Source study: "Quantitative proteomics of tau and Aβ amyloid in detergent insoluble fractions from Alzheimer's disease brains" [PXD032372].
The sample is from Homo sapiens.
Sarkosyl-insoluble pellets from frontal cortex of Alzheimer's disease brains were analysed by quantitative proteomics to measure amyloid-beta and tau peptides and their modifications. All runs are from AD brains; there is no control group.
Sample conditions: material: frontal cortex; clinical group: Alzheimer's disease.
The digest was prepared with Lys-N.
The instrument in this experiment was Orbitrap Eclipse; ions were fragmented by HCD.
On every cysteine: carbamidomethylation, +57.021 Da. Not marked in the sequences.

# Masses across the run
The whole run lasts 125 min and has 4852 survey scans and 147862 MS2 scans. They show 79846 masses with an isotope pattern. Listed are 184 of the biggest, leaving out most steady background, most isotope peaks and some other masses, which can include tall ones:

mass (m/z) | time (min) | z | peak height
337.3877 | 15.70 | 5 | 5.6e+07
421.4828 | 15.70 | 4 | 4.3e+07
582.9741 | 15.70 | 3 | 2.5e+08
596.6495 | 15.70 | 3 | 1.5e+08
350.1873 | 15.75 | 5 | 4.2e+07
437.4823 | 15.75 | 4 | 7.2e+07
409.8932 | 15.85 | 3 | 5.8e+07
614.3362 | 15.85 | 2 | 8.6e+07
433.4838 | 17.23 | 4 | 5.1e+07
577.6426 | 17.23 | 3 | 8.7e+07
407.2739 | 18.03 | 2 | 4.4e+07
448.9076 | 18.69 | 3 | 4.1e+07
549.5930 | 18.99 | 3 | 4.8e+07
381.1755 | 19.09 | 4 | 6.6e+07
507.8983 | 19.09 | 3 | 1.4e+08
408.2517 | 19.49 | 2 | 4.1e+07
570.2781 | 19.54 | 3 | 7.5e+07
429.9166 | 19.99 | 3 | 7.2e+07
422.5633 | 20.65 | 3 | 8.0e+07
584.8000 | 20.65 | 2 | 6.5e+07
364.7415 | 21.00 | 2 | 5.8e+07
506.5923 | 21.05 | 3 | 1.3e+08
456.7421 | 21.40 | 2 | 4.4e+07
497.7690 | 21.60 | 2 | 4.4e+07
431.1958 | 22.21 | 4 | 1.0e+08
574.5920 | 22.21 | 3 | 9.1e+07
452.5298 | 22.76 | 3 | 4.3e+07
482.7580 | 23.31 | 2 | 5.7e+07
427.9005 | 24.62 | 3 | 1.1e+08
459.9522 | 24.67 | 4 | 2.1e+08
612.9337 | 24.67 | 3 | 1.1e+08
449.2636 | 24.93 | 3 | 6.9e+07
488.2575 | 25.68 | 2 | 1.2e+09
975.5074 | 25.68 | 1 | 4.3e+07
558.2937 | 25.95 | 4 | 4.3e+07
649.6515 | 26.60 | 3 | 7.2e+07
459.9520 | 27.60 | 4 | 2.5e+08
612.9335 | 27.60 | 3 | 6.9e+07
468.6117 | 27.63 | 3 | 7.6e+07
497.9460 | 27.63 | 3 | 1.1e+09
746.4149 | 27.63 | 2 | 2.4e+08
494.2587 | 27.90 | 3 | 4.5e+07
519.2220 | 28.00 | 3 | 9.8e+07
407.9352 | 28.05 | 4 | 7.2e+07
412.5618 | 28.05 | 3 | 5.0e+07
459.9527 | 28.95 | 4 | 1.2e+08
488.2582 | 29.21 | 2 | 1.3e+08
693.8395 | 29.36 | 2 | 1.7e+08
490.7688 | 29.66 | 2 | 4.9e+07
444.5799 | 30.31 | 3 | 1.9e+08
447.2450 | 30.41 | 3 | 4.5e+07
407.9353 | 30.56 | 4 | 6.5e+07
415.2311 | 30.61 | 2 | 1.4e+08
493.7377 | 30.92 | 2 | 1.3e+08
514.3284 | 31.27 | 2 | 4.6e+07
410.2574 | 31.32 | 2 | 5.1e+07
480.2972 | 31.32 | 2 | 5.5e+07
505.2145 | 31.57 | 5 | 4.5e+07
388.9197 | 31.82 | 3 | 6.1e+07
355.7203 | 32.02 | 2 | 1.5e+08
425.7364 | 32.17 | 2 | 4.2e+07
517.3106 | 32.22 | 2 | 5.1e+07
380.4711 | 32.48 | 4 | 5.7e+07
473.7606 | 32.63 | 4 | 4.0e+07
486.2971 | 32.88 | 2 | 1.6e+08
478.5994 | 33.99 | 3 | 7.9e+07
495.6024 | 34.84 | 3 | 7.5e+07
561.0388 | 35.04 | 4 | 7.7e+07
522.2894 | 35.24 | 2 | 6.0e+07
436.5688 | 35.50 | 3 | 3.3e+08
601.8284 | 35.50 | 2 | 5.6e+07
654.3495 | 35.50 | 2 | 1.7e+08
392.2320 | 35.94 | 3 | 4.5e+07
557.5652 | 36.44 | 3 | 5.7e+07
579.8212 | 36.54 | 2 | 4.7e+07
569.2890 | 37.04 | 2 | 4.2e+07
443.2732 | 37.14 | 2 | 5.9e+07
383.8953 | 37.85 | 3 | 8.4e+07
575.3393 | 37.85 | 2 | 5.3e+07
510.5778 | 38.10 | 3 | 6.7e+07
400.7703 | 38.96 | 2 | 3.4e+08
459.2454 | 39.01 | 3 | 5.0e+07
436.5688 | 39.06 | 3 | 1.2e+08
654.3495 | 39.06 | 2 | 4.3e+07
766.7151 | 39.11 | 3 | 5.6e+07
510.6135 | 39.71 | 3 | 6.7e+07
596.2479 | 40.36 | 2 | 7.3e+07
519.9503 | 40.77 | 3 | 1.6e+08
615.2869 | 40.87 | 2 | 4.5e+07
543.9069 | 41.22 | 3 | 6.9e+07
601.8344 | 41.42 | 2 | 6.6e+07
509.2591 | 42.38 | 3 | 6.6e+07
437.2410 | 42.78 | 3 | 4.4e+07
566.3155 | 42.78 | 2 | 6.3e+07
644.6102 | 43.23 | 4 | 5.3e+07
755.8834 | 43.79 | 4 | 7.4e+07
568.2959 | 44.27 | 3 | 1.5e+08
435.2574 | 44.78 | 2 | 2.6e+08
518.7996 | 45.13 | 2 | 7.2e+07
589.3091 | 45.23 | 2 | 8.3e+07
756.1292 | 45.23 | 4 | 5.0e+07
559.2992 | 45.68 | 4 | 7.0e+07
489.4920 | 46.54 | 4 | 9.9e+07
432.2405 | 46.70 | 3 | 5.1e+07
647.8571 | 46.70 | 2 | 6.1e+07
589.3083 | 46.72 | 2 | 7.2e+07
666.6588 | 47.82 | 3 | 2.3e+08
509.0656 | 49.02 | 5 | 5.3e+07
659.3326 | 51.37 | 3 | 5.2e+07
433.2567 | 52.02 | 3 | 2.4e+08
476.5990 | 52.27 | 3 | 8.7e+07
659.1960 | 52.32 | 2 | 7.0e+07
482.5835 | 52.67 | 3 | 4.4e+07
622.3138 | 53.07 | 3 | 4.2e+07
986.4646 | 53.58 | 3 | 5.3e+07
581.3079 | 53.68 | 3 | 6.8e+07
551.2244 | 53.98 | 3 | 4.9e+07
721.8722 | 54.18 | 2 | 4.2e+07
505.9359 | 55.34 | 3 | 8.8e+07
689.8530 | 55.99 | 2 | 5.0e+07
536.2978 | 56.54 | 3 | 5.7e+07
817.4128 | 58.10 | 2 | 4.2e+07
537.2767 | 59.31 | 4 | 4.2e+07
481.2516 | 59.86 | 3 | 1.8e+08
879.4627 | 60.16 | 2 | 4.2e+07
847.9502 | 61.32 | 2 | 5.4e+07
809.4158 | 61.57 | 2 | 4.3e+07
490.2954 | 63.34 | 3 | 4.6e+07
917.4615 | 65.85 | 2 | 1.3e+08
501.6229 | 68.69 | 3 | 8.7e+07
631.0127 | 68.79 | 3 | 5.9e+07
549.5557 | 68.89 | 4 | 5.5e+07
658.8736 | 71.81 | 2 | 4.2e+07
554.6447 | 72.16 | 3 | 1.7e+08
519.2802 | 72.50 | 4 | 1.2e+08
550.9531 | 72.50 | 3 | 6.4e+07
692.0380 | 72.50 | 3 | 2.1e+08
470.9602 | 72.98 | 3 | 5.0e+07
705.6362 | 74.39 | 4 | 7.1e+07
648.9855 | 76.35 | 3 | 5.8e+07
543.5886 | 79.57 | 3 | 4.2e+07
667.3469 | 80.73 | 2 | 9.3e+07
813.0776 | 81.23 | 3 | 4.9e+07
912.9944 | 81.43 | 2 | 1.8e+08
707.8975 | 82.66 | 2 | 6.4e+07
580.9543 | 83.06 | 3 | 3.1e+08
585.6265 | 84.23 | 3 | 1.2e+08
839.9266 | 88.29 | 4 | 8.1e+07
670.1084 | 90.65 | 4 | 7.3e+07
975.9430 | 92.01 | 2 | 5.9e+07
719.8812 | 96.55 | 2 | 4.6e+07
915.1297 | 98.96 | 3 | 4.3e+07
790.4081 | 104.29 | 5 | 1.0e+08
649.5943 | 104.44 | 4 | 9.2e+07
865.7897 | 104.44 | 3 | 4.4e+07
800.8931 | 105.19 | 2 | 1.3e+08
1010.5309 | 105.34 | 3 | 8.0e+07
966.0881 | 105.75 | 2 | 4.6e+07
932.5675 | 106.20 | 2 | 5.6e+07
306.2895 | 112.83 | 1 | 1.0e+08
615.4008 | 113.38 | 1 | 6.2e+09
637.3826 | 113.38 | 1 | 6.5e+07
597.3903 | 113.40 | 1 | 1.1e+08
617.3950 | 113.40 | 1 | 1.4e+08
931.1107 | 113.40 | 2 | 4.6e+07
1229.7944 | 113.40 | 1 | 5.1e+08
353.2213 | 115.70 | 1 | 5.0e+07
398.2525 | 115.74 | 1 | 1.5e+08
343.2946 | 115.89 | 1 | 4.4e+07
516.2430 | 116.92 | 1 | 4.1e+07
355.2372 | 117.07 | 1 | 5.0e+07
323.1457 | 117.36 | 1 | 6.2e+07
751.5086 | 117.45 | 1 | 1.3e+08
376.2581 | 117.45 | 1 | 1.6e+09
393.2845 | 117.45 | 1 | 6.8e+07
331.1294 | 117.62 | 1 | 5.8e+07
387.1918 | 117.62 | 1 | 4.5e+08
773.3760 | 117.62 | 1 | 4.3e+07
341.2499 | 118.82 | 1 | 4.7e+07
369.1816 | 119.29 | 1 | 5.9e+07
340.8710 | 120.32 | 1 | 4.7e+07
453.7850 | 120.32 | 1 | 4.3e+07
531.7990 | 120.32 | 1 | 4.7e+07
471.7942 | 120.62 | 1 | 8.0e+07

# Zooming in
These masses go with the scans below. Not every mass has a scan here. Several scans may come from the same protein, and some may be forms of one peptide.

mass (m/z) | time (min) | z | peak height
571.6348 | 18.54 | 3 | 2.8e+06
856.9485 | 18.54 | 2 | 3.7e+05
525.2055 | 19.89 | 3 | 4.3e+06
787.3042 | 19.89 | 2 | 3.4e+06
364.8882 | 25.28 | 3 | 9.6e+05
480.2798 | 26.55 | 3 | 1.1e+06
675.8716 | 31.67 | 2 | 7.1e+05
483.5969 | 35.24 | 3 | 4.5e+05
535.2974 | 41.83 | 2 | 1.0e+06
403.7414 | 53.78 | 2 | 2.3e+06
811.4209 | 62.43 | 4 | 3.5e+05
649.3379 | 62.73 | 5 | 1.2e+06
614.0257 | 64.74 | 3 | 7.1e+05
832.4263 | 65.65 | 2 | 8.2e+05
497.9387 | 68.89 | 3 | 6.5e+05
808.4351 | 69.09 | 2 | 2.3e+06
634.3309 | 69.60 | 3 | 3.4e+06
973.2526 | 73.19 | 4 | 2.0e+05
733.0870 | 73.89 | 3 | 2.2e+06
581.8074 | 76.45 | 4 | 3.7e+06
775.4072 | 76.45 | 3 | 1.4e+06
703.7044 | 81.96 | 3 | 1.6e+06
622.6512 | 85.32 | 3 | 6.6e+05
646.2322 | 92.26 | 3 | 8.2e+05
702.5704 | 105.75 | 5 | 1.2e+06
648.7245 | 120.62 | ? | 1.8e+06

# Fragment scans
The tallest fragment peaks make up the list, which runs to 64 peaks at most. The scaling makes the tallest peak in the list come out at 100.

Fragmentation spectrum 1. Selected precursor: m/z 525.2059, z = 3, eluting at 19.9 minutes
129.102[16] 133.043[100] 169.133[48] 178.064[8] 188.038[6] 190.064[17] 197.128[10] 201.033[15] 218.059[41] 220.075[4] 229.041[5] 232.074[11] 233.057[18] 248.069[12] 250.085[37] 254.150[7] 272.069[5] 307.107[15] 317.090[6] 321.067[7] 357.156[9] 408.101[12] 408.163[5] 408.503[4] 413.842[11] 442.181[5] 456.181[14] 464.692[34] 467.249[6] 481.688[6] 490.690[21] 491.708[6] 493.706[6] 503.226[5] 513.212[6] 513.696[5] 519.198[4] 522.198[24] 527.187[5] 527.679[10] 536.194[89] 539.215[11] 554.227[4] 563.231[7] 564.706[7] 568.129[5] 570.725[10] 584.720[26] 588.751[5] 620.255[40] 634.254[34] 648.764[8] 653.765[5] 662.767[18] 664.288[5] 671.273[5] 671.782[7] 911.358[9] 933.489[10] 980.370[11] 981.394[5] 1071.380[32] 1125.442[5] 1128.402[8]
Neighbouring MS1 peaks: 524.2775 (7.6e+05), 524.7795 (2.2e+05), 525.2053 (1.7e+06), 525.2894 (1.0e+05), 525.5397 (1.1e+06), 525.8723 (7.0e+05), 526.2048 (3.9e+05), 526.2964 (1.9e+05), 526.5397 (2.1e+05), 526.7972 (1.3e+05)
Best match: KKSCCSCCPVGCA (confidence 99%)
Protein: Metallothionein-2 (MT2A, P02795) (or a close relative)
Annotation: 250.09 (y2) | 307.11 (y3) | 503.23 (y5) | 129.10 (b2(2+)) | 664.29 (b5) | 911.36 (b7) | 456.18 (b7(2+)) | 1071.38 (b8) | 536.19 (b8(2+)) | 584.72 (b9(2+)) | 634.25 (b10(2+)) | 662.77 (b11(2+)) | 232.07 (y2-H2O) | 527.19 (b8-H2O(2+)) | 527.68 (b8-NH3(2+)) | 653.77 (b11-H2O(2+)) | 519.20 (parent-H2O(3+)) | 254.15 (int(PVG)) | 357.16 (int(CPV)) | 408.10 (int(SCC)) | 568.13 (int(CCSC)) | 133.04 (immonium C(cam))

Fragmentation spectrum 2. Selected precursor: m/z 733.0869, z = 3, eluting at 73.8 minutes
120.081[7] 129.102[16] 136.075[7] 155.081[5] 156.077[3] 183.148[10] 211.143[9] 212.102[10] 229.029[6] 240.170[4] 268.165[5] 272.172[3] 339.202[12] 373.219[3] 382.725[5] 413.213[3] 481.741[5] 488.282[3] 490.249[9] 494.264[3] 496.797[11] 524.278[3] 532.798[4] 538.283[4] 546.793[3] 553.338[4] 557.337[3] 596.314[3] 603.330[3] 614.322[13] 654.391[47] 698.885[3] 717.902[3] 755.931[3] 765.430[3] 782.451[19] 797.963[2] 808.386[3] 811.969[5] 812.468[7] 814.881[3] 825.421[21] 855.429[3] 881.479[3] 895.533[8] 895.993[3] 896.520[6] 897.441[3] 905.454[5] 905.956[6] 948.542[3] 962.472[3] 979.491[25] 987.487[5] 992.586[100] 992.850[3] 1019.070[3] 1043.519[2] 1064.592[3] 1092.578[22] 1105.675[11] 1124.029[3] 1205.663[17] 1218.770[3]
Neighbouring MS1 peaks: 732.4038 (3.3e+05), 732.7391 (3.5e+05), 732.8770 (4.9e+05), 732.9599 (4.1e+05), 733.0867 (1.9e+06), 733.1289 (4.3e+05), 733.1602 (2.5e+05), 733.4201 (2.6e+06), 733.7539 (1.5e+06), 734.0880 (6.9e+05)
Best match: KAGQTQPNPGILPIQPALTPR (confidence 99%)
Protein: AP2-associated protein kinase 1 (AAK1, Q2M2I8)
Annotation: 272.17 (y2) | 373.22 (y3) | 557.34 (y5) | 654.39 (y6) | 782.45 (y7) | 895.53 (y8) | 992.59 (y9) | 496.80 (y9(2+)) | 1105.68 (y10) | 553.34 (y10(2+)) | 614.32 (b6) | 825.42 (b8) | 413.21 (b8(2+)) | 979.49 (b10) | 490.25 (b10(2+)) | 1092.58 (b11) | 546.79 (b11(2+)) | 1205.66 (b12) | 603.33 (b12(2+)) | 765.43 (y7-NH3) | 382.73 (y7-H2O(2+)) | 488.28 (y9-NH3(2+)) | 120.08 (b3-H2O(2+)) | 596.31 (b6-H2O) | 808.39 (b8-NH3) | 905.45 (b9-NH3) | 962.47 (b10-NH3) | 481.74 (b10-NH3(2+)) | 538.28 (b11-NH3(2+)) | 155.08 (int(PG)) | 183.15 (int(LP-CO)) | 211.14 (int(LP)) | 212.10 (int(PN)) | 268.17 (int(PGI)) | 339.20 (int(PIQ))

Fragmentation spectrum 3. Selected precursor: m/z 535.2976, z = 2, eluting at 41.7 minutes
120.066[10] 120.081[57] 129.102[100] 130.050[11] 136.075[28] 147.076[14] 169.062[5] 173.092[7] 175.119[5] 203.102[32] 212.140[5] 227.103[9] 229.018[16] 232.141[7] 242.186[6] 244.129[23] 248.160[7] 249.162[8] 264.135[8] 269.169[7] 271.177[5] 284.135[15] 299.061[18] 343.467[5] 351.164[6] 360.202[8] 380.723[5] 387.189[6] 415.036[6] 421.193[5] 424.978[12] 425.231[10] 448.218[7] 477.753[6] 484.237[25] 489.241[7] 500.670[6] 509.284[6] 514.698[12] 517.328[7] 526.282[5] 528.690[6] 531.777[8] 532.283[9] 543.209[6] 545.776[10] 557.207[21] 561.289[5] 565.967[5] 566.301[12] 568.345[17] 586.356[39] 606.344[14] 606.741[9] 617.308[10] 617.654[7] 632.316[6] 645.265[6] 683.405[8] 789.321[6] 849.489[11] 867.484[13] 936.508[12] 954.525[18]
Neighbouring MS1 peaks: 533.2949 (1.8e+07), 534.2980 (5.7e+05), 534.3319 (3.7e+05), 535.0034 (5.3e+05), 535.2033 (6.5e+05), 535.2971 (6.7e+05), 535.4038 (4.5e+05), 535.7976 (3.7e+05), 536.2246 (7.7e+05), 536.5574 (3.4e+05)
Best match: KVGSLTPPSSP (confidence 90%)
Protein: AP2-associated protein kinase 1 (AAK1, Q2M2I8)
Annotation: 203.10 (y2) | 387.19 (y4) | 484.24 (y5) | 586.36 (b6) | 683.41 (b7) | 867.48 (b9) | 954.53 (b10) | 568.35 (b6-H2O) | 849.49 (b9-H2O) | 936.51 (b10-H2O) | 526.28 (parent-H2O(2+)) | 244.13 (int(VGS))

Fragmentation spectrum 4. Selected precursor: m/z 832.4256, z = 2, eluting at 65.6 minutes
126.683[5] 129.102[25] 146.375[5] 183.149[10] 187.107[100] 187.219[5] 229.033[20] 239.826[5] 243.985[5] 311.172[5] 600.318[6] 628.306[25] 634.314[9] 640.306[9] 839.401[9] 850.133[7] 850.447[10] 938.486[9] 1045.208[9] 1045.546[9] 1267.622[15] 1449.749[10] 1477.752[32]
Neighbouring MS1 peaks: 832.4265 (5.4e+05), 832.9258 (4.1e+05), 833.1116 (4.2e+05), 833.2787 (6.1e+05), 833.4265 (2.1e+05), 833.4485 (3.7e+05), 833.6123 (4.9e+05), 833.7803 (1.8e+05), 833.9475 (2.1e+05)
Best match: KECPIPNVQNSPIPA (confidence 90%)
Protein: AP2-associated protein kinase 1 (AAK1, Q2M2I8)
Annotation: 187.11 (y2) | 628.31 (b5) | 839.40 (b7) | 938.49 (b8) | 1267.62 (b11) | 634.31 (b11(2+)) | 1477.75 (b13) | 600.32 (a5) | 1449.75 (a13) | 311.17 (int(PNV)) | 640.31 (int(PNVQNS))

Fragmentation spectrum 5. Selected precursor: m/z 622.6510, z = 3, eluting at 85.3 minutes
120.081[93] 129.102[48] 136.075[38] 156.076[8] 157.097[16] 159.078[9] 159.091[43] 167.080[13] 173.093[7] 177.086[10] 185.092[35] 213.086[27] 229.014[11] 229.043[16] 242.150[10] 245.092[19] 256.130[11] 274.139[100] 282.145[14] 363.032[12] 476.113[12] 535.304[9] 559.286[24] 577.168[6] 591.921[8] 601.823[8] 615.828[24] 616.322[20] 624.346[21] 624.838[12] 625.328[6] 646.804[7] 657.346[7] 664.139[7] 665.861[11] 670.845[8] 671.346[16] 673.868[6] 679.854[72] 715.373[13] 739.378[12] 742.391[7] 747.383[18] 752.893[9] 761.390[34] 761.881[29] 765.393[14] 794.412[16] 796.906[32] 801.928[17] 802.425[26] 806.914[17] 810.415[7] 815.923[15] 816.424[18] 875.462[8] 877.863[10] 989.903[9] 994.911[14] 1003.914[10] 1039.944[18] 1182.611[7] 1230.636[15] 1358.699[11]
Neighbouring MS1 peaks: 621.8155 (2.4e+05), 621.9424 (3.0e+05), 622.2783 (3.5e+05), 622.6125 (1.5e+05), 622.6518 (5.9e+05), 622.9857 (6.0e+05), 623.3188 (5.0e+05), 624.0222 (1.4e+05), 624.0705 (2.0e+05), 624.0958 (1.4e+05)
Best match: KENDFDRLVLQYAPSA (confidence 90%)
Protein: Coatomer subunit epsilon (COPE, O14579)
Annotation: 177.09 (y2) | 274.14 (y3) | 559.29 (b9(2+)) | 1230.64 (b10) | 615.83 (b10(2+)) | 1358.70 (b11) | 679.85 (b11(2+)) | 761.39 (b12(2+)) | 796.91 (b13(2+)) | 159.08 (y2-H2O) | 256.13 (y3-H2O) | 739.38 (y13-NH3(2+)) | 670.85 (b11-H2O(2+)) | 671.35 (b11-NH3(2+)) | 157.10 (int(PS-CO)) | 167.08 (int(PS-H2O)) | 185.09 (int(PS)) | 242.15 (int(LQ)) | 120.08 (immonium F) | 136.08 (immonium Y)

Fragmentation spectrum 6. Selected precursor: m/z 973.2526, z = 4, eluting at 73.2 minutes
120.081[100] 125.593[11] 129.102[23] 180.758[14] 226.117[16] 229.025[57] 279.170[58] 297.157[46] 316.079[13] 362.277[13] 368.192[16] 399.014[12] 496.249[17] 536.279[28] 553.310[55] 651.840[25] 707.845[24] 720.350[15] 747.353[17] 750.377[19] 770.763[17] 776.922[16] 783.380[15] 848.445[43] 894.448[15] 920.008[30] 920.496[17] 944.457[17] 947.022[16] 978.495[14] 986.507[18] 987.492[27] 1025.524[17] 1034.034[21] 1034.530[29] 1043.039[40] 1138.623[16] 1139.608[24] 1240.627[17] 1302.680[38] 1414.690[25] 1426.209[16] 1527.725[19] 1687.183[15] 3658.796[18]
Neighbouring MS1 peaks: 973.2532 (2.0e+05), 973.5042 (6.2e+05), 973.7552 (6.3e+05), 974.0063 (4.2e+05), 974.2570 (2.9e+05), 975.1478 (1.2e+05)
Best match: KQPQAPPTPQQTPSTQAQGLPAQAQATPQHQQQLFL (confidence 60%); else none of these (confidence 40%)
Protein: AP2-associated protein kinase 1 (AAK1, Q2M2I8), if the peptide is right
Annotation: 279.17 (y2) | 553.31 (b5) | 1302.68 (b12) | 651.84 (b12(2+)) | 986.51 (b19(2+)) | 1043.04 (b20(2+)) | 120.08 (b2-H2O(2+)) | 536.28 (b5-NH3) | 1034.03 (b20-H2O(2+)) | 1034.53 (b20-NH3(2+)) | 297.16 (int(PQA)) | 368.19 (int(PAQA)) | 496.25 (int(PAQAQ)) | 747.35 (int(PQHQQQ))

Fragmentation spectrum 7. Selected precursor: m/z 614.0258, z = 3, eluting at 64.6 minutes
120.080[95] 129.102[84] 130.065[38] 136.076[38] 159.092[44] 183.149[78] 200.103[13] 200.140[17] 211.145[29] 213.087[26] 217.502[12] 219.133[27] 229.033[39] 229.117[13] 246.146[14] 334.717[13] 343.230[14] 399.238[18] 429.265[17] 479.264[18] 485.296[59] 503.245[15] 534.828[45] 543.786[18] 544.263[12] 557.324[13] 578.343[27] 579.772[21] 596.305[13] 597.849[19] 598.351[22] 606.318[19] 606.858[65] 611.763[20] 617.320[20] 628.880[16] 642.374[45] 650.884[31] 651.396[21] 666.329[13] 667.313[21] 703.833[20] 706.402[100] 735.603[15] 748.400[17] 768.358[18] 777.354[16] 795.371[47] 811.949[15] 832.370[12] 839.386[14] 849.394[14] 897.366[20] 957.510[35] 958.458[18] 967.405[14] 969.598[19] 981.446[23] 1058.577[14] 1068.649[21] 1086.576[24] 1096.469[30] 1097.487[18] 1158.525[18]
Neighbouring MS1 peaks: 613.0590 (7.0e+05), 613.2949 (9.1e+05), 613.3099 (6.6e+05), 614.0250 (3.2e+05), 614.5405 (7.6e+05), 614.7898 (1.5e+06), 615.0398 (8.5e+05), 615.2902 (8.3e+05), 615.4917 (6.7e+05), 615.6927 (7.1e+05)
Best match: KGVRTLTAAAVSGAQPILS (confidence 90%)
Protein: Perilipin-3 (PLIN3, O60664)
Annotation: 219.13 (y2) | 429.27 (y4) | 557.32 (y5) | 969.60 (b10) | 485.30 (b10(2+)) | 1068.65 (b11) | 534.83 (b11(2+)) | 578.34 (b12(2+)) | 606.86 (b13(2+)) | 642.37 (b14(2+)) | 706.40 (b15(2+)) | 597.85 (b13-H2O(2+)) | 598.35 (b13-NH3(2+))

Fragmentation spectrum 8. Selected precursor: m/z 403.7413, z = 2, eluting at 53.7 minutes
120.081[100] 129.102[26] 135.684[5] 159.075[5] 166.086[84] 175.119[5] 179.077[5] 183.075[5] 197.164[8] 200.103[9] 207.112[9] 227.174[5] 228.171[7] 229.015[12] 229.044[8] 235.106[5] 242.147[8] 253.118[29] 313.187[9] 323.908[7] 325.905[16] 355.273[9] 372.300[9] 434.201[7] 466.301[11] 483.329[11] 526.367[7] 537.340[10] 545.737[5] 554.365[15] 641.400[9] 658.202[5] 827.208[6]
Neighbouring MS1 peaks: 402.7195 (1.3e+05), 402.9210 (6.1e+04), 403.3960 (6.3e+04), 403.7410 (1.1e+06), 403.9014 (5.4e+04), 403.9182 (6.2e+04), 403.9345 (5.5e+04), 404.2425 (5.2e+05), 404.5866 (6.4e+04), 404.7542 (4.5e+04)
Best match: KLLQASF (confidence 80%); else none of these (confidence 20%)
Protein: Microtubule-associated protein RP/EB family member 2 (MAPRE2, Q15555), if the peptide is right
Annotation: 166.09 (y1) | 253.12 (y2) | 355.27 (b3) | 483.33 (b4) | 554.37 (b5) | 641.40 (b6) | 235.11 (y2-H2O) | 434.20 (y4-H2O) | 466.30 (b4-NH3) | 537.34 (b5-NH3) | 526.37 (a5) | 159.08 (int(AS)) | 200.10 (int(QA)) | 227.17 (int(LL)) | 313.19 (int(LQA)) | 120.08 (immonium F)

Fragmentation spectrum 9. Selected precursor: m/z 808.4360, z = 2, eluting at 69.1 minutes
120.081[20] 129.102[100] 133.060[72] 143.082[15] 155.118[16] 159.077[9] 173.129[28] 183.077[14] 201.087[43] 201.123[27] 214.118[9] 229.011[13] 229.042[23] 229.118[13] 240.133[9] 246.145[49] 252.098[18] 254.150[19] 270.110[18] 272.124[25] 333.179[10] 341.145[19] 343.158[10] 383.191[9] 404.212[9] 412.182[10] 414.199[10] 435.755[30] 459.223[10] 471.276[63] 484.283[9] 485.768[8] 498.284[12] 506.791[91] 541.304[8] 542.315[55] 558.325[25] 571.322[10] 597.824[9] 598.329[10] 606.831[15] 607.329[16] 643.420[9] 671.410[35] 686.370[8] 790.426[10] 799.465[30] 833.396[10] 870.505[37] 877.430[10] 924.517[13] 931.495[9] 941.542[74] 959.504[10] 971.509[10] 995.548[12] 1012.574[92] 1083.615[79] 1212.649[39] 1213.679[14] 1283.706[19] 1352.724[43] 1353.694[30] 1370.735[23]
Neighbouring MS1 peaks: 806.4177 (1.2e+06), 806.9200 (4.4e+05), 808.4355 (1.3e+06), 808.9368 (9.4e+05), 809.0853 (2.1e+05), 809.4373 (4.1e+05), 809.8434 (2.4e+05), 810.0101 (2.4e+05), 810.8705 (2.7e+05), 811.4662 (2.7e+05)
Best match: KSTQLLQAAAAEASLN (confidence 99%)
Protein: AP2-associated protein kinase 1 (AAK1, Q2M2I8)
Annotation: 133.06 (y1) | 246.15 (y2) | 333.18 (y3) | 404.21 (y4) | 558.33 (b5) | 671.41 (b6) | 799.47 (b7) | 870.51 (b8) | 435.76 (b8(2+)) | 941.54 (b9) | 471.28 (b9(2+)) | 1012.57 (b10) | 506.79 (b10(2+)) | 1083.62 (b11) | 542.32 (b11(2+)) | 1212.65 (b12) | 606.83 (b12(2+)) | 1283.71 (b13) | 1370.74 (b14) | 229.12 (y2-NH3) | 541.30 (b5-NH3) | 924.52 (b9-NH3) | 995.55 (b10-NH3) | 498.28 (b10-NH3(2+)) | 597.82 (b12-H2O(2+)) | 598.33 (b12-NH3(2+)) | 1352.72 (b14-H2O) | 1353.69 (b14-NH3) | 143.08 (int(AA)) | 159.08 (int(AS)) | 173.13 (int(SL-CO)) | 183.08 (int(AE-H2O)) | 201.09 (int(AE)) | 201.12 (int(SL)) | 214.12 (int(AAA)) | 272.12 (int(AAE)) | 343.16 (int(AAAE)) | 607.33 (b12(2+) isotope)

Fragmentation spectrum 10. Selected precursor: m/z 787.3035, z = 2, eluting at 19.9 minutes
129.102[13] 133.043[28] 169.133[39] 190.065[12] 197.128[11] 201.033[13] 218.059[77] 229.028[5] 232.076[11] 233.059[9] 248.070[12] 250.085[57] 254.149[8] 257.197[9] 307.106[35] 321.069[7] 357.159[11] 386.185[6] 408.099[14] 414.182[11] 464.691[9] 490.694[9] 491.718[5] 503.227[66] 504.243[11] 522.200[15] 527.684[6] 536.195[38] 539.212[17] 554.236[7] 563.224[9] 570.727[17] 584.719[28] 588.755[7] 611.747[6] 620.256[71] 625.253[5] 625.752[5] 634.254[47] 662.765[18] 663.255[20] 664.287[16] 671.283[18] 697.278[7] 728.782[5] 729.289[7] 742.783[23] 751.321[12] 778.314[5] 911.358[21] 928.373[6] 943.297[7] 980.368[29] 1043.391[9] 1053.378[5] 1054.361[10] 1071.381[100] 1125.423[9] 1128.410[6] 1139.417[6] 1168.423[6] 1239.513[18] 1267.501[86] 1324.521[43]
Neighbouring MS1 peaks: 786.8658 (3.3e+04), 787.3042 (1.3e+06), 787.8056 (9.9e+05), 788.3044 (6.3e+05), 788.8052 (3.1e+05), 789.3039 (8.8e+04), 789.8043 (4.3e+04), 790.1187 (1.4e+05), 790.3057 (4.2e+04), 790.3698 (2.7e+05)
The same neutral mass as scan 1, in a different charge state and at about the same time. Shared peaks include scan 1's b8, b8(2+), b9(2+), b10(2+), b11(2+), y2, y3 and y5.
Best match: KKSCCSCCPVGCA (confidence 99%)
Protein: Metallothionein-2 (MT2A, P02795) (or a close relative)
Annotation: 250.09 (y2) | 307.11 (y3) | 503.23 (y5) | 663.26 (y6) | 257.20 (b2) | 664.29 (b5) | 751.32 (b6) | 911.36 (b7) | 1071.38 (b8) | 536.20 (b8(2+)) | 1168.42 (b9) | 584.72 (b9(2+)) | 1267.50 (b10) | 634.25 (b10(2+)) | 1324.52 (b11) | 662.77 (b11(2+)) | 742.78 (b12(2+)) | 232.08 (y2-H2O) | 1053.38 (b8-H2O) | 1054.36 (b8-NH3) | 527.68 (b8-NH3(2+)) | 625.25 (b10-H2O(2+)) | 1043.39 (a8) | 1239.51 (a10) | 169.13 (int(PV-CO)) | 190.07 (int(GC-CO)) | 197.13 (int(PV)) | 218.06 (int(GC)) | 248.07 (int(SC)) | 254.15 (int(PVG)) | 321.07 (int(CC)) | 357.16 (int(CPV)) | 408.10 (int(SCC)) | 414.18 (int(CPVG)) | 133.04 (immonium C(cam)) | 625.75 (b10-H2O(2+) isotope)

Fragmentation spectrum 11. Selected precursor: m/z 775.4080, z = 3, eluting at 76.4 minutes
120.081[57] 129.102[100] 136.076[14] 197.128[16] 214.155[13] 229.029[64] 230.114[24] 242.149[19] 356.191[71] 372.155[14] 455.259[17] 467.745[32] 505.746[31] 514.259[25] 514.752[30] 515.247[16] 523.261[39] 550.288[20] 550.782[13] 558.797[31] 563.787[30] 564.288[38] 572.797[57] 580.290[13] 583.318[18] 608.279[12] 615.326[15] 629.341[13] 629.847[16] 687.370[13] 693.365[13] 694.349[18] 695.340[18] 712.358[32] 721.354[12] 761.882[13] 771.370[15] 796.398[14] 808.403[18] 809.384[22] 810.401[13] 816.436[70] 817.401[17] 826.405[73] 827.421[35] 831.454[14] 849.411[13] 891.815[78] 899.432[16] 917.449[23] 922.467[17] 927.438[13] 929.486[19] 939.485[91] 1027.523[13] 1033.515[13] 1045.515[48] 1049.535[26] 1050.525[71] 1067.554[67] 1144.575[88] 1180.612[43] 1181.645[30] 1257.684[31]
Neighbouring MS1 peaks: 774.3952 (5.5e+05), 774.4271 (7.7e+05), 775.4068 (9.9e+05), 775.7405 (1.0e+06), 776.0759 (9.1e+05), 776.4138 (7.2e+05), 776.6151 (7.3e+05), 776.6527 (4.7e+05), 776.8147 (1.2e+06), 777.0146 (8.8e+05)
Best match: KSDKDLETQVIQLNEQVHSL (confidence 99%)
Protein: Microtubule-associated protein RP/EB family member 2 (MAPRE2, Q15555)
Annotation: 356.19 (y3) | 455.26 (y4) | 583.32 (y5) | 712.36 (y6) | 826.41 (y7) | 939.49 (y8) | 1067.55 (y9) | 1180.61 (y10) | 687.37 (b6) | 917.45 (b8) | 1045.52 (b9) | 523.26 (b9(2+)) | 1144.58 (b10) | 572.80 (b10(2+)) | 1257.68 (b11) | 629.34 (b11(2+)) | 693.37 (b12(2+)) | 694.35 (y6-H2O) | 695.34 (y6-NH3) | 808.40 (y7-H2O) | 809.38 (y7-NH3) | 922.47 (y8-NH3) | 1049.54 (y9-H2O) | 1050.53 (y9-NH3) | 899.43 (b8-H2O) | 514.26 (b9-H2O(2+)) | 514.75 (b9-NH3(2+)) | 563.79 (b10-H2O(2+)) | 564.29 (b10-NH3(2+)) | 214.16 (int(IQ-CO)) | 230.11 (int(TQ)) | 242.15 (int(IQ)) | 629.85 (b11(2+) isotope)

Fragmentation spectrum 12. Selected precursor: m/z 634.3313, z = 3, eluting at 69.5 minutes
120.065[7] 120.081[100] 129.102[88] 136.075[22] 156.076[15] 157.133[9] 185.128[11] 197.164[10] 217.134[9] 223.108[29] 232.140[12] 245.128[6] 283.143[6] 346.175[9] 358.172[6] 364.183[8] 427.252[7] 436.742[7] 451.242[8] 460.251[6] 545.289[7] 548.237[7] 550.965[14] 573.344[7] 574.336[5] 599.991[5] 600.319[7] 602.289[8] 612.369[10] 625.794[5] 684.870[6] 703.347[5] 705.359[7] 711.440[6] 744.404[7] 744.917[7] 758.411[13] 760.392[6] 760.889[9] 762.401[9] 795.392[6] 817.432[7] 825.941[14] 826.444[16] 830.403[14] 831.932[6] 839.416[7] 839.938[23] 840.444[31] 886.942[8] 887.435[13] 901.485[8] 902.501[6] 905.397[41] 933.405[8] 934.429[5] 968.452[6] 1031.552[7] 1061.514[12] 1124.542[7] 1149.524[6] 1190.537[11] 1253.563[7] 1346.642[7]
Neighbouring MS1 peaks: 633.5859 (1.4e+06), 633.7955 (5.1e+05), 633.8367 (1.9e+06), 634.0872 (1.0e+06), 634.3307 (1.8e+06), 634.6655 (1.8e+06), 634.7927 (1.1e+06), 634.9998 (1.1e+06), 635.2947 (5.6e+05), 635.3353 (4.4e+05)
Best match: KLALEGVEKERDFYFG (confidence 99%)
Protein: Microtubule-associated protein RP/EB family member 2 (MAPRE2, Q15555)
Annotation: 223.11 (y2) | 933.41 (y7) | 1061.51 (y8) | 1190.54 (y9) | 1346.64 (y11) | 830.40 (y14(2+)) | 886.94 (y15(2+)) | 612.37 (b6) | 711.44 (b7) | 684.87 (b12(2+)) | 758.41 (b13(2+)) | 839.94 (b14(2+)) | 427.25 (int(LALE)) | 120.08 (immonium F) | 136.08 (immonium Y) | 840.44 (b14(2+) isotope)
Apparently also in the isolation window: KNDPFTSDPFT [z=2] - 120.07 (y1) | 358.17 (b3) | 364.18 (y3) | 602.29 (b5) | 905.40 (b8) | 1149.52 (b10)

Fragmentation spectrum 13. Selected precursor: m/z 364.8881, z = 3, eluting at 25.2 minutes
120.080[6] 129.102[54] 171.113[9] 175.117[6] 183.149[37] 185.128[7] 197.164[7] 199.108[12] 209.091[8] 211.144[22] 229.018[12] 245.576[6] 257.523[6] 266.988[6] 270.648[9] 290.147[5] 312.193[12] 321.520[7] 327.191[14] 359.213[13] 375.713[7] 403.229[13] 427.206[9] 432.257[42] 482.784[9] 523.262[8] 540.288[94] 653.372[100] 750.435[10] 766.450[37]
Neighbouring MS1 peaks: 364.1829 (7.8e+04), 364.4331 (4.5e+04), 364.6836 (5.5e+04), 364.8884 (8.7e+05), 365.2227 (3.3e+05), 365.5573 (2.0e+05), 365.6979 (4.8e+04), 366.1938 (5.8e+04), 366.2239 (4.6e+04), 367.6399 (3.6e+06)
Best match: KTPIIHRDL (confidence 99%)
Protein: AP2-associated protein kinase 1 (AAK1, Q2M2I8) (or a close relative)
Annotation: 403.23 (y3) | 540.29 (y4) | 270.65 (y4(2+)) | 653.37 (y5) | 327.19 (y5(2+)) | 766.45 (y6) | 432.26 (y7(2+)) | 482.78 (y8(2+)) | 523.26 (y4-NH3) | 359.21 (parent-NH3(3+)) | 171.11 (int(TP-CO)) | 183.15 (int(PI-CO)) | 199.11 (int(TP)) | 211.14 (int(PI)) | 312.19 (int(TPI))

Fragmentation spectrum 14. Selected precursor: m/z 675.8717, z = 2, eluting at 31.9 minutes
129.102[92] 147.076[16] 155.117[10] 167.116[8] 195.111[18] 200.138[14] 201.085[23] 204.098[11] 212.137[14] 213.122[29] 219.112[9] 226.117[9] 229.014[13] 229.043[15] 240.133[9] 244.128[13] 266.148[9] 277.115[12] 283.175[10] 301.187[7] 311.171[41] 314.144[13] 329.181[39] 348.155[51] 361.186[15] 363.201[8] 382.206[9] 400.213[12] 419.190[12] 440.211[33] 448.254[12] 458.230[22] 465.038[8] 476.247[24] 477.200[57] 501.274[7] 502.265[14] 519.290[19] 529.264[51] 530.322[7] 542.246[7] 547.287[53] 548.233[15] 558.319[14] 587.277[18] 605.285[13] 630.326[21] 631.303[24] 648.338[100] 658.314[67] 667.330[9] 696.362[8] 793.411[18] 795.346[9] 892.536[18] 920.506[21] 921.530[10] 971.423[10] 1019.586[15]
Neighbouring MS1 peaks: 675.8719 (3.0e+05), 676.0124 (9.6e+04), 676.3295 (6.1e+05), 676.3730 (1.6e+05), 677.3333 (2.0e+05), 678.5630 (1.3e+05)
Best match: KVQTTPPPAVQGQ (confidence 90%)
Protein: AP2-associated protein kinase 1 (AAK1, Q2M2I8)
Annotation: 147.08 (y1) | 204.10 (y2) | 502.27 (y5) | 696.36 (y7) | 793.41 (y8) | 558.32 (b5) | 920.51 (b9) | 1019.59 (b10) | 314.14 (y3-H2O)

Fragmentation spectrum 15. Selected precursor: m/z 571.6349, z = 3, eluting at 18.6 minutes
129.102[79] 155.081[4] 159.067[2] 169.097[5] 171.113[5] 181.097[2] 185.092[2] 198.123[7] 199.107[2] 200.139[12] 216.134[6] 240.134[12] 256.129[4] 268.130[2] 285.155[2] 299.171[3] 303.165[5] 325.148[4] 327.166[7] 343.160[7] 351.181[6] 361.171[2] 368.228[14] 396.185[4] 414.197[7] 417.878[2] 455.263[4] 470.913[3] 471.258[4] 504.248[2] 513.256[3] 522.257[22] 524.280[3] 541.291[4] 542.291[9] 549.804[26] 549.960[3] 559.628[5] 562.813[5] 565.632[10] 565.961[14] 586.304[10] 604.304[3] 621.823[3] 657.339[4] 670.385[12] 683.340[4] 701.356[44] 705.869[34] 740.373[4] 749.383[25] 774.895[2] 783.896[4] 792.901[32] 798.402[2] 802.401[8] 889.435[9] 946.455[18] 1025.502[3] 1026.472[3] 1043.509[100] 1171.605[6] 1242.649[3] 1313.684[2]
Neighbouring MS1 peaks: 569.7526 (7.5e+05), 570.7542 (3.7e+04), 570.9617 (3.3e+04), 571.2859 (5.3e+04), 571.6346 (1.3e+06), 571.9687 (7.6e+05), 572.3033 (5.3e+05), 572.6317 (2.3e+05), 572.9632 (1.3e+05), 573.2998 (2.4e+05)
Best match: KSSPAAKPGSTPSRPSSA (confidence 99%)
Protein: Microtubule-associated protein RP/EB family member 2 (MAPRE2, Q15555)
Annotation: 361.17 (y4) | 604.30 (y6) | 701.36 (y7) | 351.18 (y7(2+)) | 802.40 (y8) | 889.44 (y9) | 946.46 (y10) | 1043.51 (y11) | 522.26 (y11(2+)) | 1171.61 (y12) | 586.30 (y12(2+)) | 1242.65 (y13) | 621.82 (y13(2+)) | 1313.68 (y14) | 657.34 (y14(2+)) | 705.87 (y15(2+)) | 470.91 (y15(3+)) | 749.38 (y16(2+)) | 792.90 (y17(2+)) | 216.13 (b2) | 303.17 (b3) | 471.26 (b5) | 542.29 (b6) | 670.39 (b7) | 343.16 (y4-H2O) | 683.34 (y7-H2O) | 1025.50 (y11-H2O) | 513.26 (y11-H2O(2+)) | 740.37 (y16-H2O(2+)) | 783.90 (y17-H2O(2+)) | 198.12 (b2-H2O) | 199.11 (b2-NH3) | 285.16 (b3-H2O) | 524.28 (b6-H2O) | 565.63 (parent-H2O(3+)) | 565.96 (parent-NH3(3+)) | 155.08 (int(PG)) | 169.10 (int(PA)) | 185.09 (int(SP)) | 200.14 (int(AK)) | 240.13 (int(PAA)) | 256.13 (int(SPA)) | 327.17 (int(SPAA)) | 368.23 (int(PAAK))

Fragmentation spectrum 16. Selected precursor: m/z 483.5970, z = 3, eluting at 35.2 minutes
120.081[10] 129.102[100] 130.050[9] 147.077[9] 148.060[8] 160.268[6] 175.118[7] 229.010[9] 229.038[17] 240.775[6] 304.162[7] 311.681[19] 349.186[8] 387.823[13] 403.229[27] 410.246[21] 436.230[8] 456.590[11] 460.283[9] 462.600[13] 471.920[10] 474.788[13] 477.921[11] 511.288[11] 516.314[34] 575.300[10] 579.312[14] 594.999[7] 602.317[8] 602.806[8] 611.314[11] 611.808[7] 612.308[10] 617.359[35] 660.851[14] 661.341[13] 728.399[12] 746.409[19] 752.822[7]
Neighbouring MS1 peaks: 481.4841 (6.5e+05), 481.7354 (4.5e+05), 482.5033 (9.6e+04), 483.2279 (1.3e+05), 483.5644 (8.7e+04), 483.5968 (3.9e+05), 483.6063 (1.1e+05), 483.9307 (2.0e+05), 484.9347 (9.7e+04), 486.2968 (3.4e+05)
Best match: KVKAEM(ox)ETLVRE (confidence 99%)
Protein: Dihydropyrimidinase-related protein 5 (DPYSL5, Q9BPU6)
Annotation: 148.06 (y1) | 304.16 (y2) | 403.23 (y3) | 516.31 (y4) | 617.36 (y5) | 746.41 (y6) | 611.31 (y10(2+)) | 660.85 (y11(2+)) | 130.05 (y1-H2O) | 728.40 (y6-H2O) | 579.31 (y10-CH4SO(2+)) | 602.32 (y10-H2O(2+)) | 602.81 (y10-NH3(2+)) | 477.92 (parent-NH3(3+))

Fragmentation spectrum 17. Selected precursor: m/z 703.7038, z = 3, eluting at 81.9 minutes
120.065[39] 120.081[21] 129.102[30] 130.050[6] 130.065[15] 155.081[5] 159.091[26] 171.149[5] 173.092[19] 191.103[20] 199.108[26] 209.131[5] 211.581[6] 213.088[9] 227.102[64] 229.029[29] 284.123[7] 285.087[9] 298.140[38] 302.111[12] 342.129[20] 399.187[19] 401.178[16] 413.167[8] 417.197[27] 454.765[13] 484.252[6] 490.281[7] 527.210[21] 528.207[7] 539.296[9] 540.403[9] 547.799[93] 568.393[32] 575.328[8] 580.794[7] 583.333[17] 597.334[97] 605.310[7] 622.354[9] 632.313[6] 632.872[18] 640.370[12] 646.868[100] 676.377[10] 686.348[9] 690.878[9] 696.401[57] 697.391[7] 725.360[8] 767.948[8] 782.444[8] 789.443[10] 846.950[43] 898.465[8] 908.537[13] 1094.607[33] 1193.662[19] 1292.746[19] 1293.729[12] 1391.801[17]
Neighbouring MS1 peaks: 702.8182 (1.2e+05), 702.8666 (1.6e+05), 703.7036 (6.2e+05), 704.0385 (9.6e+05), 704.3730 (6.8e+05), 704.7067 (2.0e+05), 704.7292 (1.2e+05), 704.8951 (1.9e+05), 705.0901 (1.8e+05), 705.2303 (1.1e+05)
Best match: KGRIIPGADADVVVWDPEAT (confidence 99%)
Protein: Dihydropyrimidinase-related protein 5 (DPYSL5, Q9BPU6)
Annotation: 120.07 (y1) | 191.10 (y2) | 417.20 (y4) | 568.39 (b5) | 908.54 (b9) | 454.77 (b9(2+)) | 490.28 (b10(2+)) | 547.80 (b11(2+)) | 1193.66 (b12) | 597.33 (b12(2+)) | 646.87 (b13(2+)) | 1391.80 (b14) | 696.40 (b14(2+)) | 789.44 (b15(2+)) | 846.95 (b16(2+)) | 173.09 (y2-H2O) | 399.19 (y4-H2O) | 155.08 (int(PG)) | 199.11 (int(PE-CO)) | 213.09 (int(DP)) | 227.10 (int(PE)) | 298.14 (int(PEA)) | 302.11 (int(WD)) | 342.13 (int(DPE)) | 401.18 (int(VWD)) | 413.17 (int(DPEA)) | 527.21 (int(PGADAD)) | 528.21 (int(WDPE)) | 159.09 (immonium W)

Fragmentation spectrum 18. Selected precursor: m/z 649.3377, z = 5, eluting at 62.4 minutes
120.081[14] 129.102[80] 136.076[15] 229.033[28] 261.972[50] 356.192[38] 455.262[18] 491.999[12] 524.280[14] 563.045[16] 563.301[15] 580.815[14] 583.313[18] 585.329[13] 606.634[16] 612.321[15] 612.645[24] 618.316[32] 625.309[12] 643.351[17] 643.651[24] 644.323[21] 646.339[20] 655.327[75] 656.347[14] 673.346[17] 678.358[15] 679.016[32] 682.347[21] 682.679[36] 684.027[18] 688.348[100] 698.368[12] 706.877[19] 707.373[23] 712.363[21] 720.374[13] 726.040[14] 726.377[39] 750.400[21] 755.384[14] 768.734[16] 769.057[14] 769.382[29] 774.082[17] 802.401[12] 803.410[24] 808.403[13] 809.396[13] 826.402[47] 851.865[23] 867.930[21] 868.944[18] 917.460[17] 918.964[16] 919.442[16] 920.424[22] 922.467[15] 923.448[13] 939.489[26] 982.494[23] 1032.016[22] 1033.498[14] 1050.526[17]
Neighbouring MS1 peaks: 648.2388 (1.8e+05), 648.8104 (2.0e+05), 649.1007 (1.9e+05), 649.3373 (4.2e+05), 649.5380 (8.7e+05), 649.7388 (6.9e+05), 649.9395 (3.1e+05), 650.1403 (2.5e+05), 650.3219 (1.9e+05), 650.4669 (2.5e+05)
Against scan 11, the neutral mass is about 918.45 Da heavier. The peaks in common include that scan's y3, y4, y5, y6, y7 and y8. Shifted by that mass, divided by the ion's charge: that scan's b9(2+) to 982.49 (b19(2+) here), b10(2+) to 1032.02 (b20(2+) here).
Best match: KRASSSGSASKSDKDLETQVIQLNEQVHSL (confidence 99%)
Protein: Microtubule-associated protein RP/EB family member 2 (MAPRE2, Q15555)
Annotation: 356.19 (y3) | 455.26 (y4) | 583.31 (y5) | 712.36 (y6) | 826.40 (y7) | 939.49 (y8) | 524.28 (b11(2+)) | 625.31 (b13(2+)) | 803.41 (b16(2+)) | 867.93 (b17(2+)) | 612.65 (b18(3+)) | 982.49 (b19(2+)) | 655.33 (b19(3+)) | 1032.02 (b20(2+)) | 688.35 (b20(3+)) | 726.04 (b21(3+)) | 768.73 (b22(3+)) | 808.40 (y7-H2O) | 922.47 (y8-NH3) | 1050.53 (y9-NH3) | 656.35 (b7-H2O)

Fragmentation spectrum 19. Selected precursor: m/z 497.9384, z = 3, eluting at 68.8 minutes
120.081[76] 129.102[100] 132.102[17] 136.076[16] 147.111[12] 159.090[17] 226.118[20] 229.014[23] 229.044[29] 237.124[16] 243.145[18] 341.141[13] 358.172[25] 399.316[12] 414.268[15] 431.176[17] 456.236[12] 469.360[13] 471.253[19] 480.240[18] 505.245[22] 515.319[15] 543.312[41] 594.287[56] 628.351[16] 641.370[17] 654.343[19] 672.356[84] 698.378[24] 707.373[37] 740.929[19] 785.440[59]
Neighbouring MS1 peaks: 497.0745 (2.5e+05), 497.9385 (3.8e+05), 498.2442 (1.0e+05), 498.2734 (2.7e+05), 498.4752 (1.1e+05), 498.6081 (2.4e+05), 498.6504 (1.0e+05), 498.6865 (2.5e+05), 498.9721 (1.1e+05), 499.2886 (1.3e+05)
Best match: KLTAEELLNKDFA (confidence 99%)
Protein: AP2-associated protein kinase 1 (AAK1, Q2M2I8)
Annotation: 237.12 (y2) | 480.24 (y4) | 594.29 (y5) | 707.37 (y6) | 414.27 (b4) | 543.31 (b5) | 672.36 (b6) | 785.44 (b7) | 628.35 (b11(2+)) | 654.34 (b6-H2O) | 515.32 (a5) | 243.15 (int(NK)) | 358.17 (int(NKD)) | 431.18 (int(TAEE)) | 471.25 (int(LNKD)) | 120.08 (immonium F)

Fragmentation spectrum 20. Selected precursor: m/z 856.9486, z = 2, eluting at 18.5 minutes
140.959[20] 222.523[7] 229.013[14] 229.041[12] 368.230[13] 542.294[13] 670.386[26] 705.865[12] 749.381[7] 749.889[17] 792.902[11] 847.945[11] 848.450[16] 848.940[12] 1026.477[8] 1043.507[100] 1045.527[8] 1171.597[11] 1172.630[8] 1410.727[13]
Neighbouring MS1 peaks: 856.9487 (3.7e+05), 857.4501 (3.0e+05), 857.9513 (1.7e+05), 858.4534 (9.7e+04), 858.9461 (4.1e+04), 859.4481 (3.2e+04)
Same neutral mass as scan 15, at another charge and at about the same time. Shared peaks include that scan's b6, b7, y11, y12, y15(2+), y16(2+) and y17(2+).
Best match: KSSPAAKPGSTPSRPSSA (confidence 90%)
Protein: Microtubule-associated protein RP/EB family member 2 (MAPRE2, Q15555)
Annotation: 1043.51 (y11) | 1171.60 (y12) | 1410.73 (y15) | 705.87 (y15(2+)) | 749.38 (y16(2+)) | 792.90 (y17(2+)) | 542.29 (b6) | 670.39 (b7) | 1026.48 (y11-NH3) | 847.95 (parent-H2O(2+)) | 368.23 (int(PAAK)) | 848.45 (parent-H2O(2+) isotope)

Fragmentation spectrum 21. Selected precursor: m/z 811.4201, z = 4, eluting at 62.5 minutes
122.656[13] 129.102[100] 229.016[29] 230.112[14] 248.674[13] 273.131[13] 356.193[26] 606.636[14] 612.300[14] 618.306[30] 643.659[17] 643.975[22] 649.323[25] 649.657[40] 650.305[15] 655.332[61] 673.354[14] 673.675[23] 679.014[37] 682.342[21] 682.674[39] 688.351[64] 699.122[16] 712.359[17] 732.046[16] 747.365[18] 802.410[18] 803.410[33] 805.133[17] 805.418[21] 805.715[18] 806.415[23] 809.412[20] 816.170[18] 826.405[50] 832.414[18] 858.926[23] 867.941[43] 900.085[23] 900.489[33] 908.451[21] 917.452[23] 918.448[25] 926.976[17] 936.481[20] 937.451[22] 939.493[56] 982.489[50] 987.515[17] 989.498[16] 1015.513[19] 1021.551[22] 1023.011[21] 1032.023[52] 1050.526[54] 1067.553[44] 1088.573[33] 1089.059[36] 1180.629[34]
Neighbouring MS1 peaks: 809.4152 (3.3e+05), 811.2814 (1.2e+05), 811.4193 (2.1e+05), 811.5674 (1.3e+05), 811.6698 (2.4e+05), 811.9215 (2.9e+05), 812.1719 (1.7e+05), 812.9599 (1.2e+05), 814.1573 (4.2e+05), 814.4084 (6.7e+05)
Same neutral mass as scan 18, in a different charge state and at about the same time. The peaks in common include scan 18's b19(2+), b19(3+), b20(2+), b20(3+), y3, y6, y7 and y8.
Best match: KRASSSGSASKSDKDLETQVIQLNEQVHSL (confidence 90%)
Protein: Microtubule-associated protein RP/EB family member 2 (MAPRE2, Q15555)
Annotation: 356.19 (y3) | 712.36 (y6) | 826.41 (y7) | 939.49 (y8) | 1067.55 (y9) | 1180.63 (y10) | 832.41 (b9) | 803.41 (b16(2+)) | 867.94 (b17(2+)) | 918.45 (b18(2+)) | 982.49 (b19(2+)) | 655.33 (b19(3+)) | 1032.02 (b20(2+)) | 688.35 (b20(3+)) | 1088.57 (b21(2+)) | 806.42 (b23(3+)) | 1050.53 (y9-NH3) | 858.93 (b17-H2O(2+)) | 1023.01 (b20-H2O(2+)) | 230.11 (int(TQ))

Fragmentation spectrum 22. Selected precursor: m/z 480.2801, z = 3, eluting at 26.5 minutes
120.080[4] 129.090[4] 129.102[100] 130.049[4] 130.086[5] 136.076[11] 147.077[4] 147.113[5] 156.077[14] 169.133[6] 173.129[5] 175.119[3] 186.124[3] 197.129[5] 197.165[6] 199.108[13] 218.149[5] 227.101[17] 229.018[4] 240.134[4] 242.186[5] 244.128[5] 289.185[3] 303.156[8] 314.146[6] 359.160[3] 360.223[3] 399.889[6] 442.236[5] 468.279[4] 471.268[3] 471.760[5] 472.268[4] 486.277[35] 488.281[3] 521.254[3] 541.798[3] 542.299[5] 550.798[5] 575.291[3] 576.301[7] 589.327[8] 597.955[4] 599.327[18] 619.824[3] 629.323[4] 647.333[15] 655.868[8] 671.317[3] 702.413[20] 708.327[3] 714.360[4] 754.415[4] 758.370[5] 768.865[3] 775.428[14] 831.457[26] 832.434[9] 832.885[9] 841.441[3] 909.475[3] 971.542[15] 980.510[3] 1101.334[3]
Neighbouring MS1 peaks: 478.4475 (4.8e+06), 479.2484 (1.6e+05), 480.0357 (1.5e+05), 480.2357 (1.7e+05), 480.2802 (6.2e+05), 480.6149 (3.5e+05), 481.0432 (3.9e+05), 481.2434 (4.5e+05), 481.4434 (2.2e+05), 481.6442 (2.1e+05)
Best match: KLPEPVKASEAAAK (confidence 99%)
Protein: AP2-associated protein kinase 1 (AAK1, Q2M2I8)
Annotation: 147.11 (y1) | 218.15 (y2) | 289.19 (y3) | 360.22 (y4) | 576.30 (y6) | 647.33 (y7) | 775.43 (y8) | 971.54 (y10) | 486.28 (y10(2+)) | 550.80 (y11(2+)) | 599.33 (y12(2+)) | 399.89 (y12(3+)) | 655.87 (y13(2+)) | 242.19 (b2) | 468.28 (b4) | 129.10 (y1-H2O) | 130.09 (y1-NH3) | 629.32 (y7-H2O) | 541.80 (y11-H2O(2+))

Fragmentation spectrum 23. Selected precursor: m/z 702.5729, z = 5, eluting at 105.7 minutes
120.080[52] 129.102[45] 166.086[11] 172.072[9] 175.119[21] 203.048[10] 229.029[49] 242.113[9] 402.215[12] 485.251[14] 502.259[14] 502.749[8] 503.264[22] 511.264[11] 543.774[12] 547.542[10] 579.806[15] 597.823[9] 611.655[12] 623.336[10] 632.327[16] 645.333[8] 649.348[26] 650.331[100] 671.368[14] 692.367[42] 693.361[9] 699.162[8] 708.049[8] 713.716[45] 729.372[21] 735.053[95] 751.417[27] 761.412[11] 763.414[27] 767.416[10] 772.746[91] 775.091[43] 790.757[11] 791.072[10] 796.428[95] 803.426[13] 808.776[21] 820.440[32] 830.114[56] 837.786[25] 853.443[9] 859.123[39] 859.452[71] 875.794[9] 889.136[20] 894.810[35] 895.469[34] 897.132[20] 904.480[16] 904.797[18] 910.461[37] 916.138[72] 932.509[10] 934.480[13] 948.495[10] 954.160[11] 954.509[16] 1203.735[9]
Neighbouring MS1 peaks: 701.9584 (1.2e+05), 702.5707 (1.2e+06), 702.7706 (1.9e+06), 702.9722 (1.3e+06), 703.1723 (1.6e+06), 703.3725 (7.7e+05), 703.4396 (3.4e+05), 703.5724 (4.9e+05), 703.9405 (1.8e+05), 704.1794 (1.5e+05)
Best match: KMAATFIGNSTAIQELFKRISEQFTAM(ox)FRR (confidence 90%)
Protein: Tubulin beta-4A chain (TUBB4A, P04350)
Annotation: 175.12 (y1) | 611.66 (y14(3+)) | 649.35 (y15(3+)) | 692.37 (y16(3+)) | 735.05 (y17(3+)) | 772.75 (y18(3+)) | 796.43 (y19(3+)) | 830.11 (y20(3+)) | 859.12 (y21(3+)) | 897.13 (y22(3+)) | 916.14 (y23(3+)) | 402.22 (b4) | 503.26 (b5) | 650.33 (b6) | 763.41 (b7) | 820.44 (b8) | 934.48 (b9) | 511.26 (b10(2+)) | 904.80 (b24(3+)) | 485.25 (b5-H2O) | 632.33 (b6-H2O) | 502.26 (b10-H2O(2+)) | 502.75 (b10-NH3(2+)) | 645.33 (b13-NH3(2+)) | 699.16 (parent-NH3(5+)) | 172.07 (int(GN)) | 120.08 (immonium F) | 859.45 (y21(3+) isotope)

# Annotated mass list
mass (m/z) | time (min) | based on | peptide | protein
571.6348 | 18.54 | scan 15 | KSSPAAKPGSTPSRPSSA | MAPRE2
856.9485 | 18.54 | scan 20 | KSSPAAKPGSTPSRPSSA | MAPRE2
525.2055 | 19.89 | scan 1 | KKSCCSCCPVGCA | MT2A (or a close relative)
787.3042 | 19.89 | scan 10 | KKSCCSCCPVGCA | MT2A (or a close relative)
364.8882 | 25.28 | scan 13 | KTPIIHRDL | AAK1 (or a close relative)
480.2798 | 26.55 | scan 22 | KLPEPVKASEAAAK | AAK1
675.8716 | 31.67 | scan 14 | KVQTTPPPAVQGQ | AAK1
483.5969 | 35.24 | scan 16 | KVKAEM(ox)ETLVRE | DPYSL5
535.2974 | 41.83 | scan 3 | KVGSLTPPSSP | AAK1
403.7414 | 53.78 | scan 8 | KLLQASF (uncertain) | MAPRE2, if the peptide is right
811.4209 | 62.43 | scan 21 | KRASSSGSASKSDKDLETQVIQLNEQVHSL | MAPRE2
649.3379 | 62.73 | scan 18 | KRASSSGSASKSDKDLETQVIQLNEQVHSL | MAPRE2
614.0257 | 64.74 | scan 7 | KGVRTLTAAAVSGAQPILS | PLIN3
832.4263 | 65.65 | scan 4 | KECPIPNVQNSPIPA | AAK1
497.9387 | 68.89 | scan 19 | KLTAEELLNKDFA | AAK1
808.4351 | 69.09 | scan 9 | KSTQLLQAAAAEASLN | AAK1
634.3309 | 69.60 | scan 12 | KLALEGVEKERDFYFG | MAPRE2
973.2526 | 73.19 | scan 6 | KQPQAPPTPQQTPSTQAQGLPAQAQATPQHQQQLFL (uncertain) | AAK1, if the peptide is right
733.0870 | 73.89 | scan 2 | KAGQTQPNPGILPIQPALTPR | AAK1
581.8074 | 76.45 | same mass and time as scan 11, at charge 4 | KSDKDLETQVIQLNEQVHSL | MAPRE2
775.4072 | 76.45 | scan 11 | KSDKDLETQVIQLNEQVHSL | MAPRE2
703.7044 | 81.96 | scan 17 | KGRIIPGADADVVVWDPEAT | DPYSL5
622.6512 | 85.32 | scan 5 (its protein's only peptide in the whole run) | KENDFDRLVLQYAPSA | COPE (rests on one peptide)
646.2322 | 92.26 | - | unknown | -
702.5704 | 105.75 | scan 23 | KMAATFIGNSTAIQELFKRISEQFTAM(ox)FRR | TUBB4A
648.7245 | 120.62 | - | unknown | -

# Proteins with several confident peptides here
- Scans 2, 3, 4, 9, 13, 14, 19 and 22: 8 peptides of AP2-associated protein kinase 1 (AAK1, Q2M2I8). These scans cover residues 169-177, 317-345, 371-391, 602-625, 651-666 and 705-717 of its 961 residues. 1 of the peptides could also come from a close relative. Scan 6 may belong here too.
- Scans 11, 12, 15, 18, 20 and 21: 4 peptides of Microtubule-associated protein RP/EB family member 2 (MAPRE2, Q15555). These scans cover residues 207-270 of its 327 residues. Scan 8 may belong here too.
- Scans 16 and 17: 2 peptides of Dihydropyrimidinase-related protein 5 (DPYSL5, Q9BPU6). These scans cover residues 140-151 and 391-410 of its 564 residues.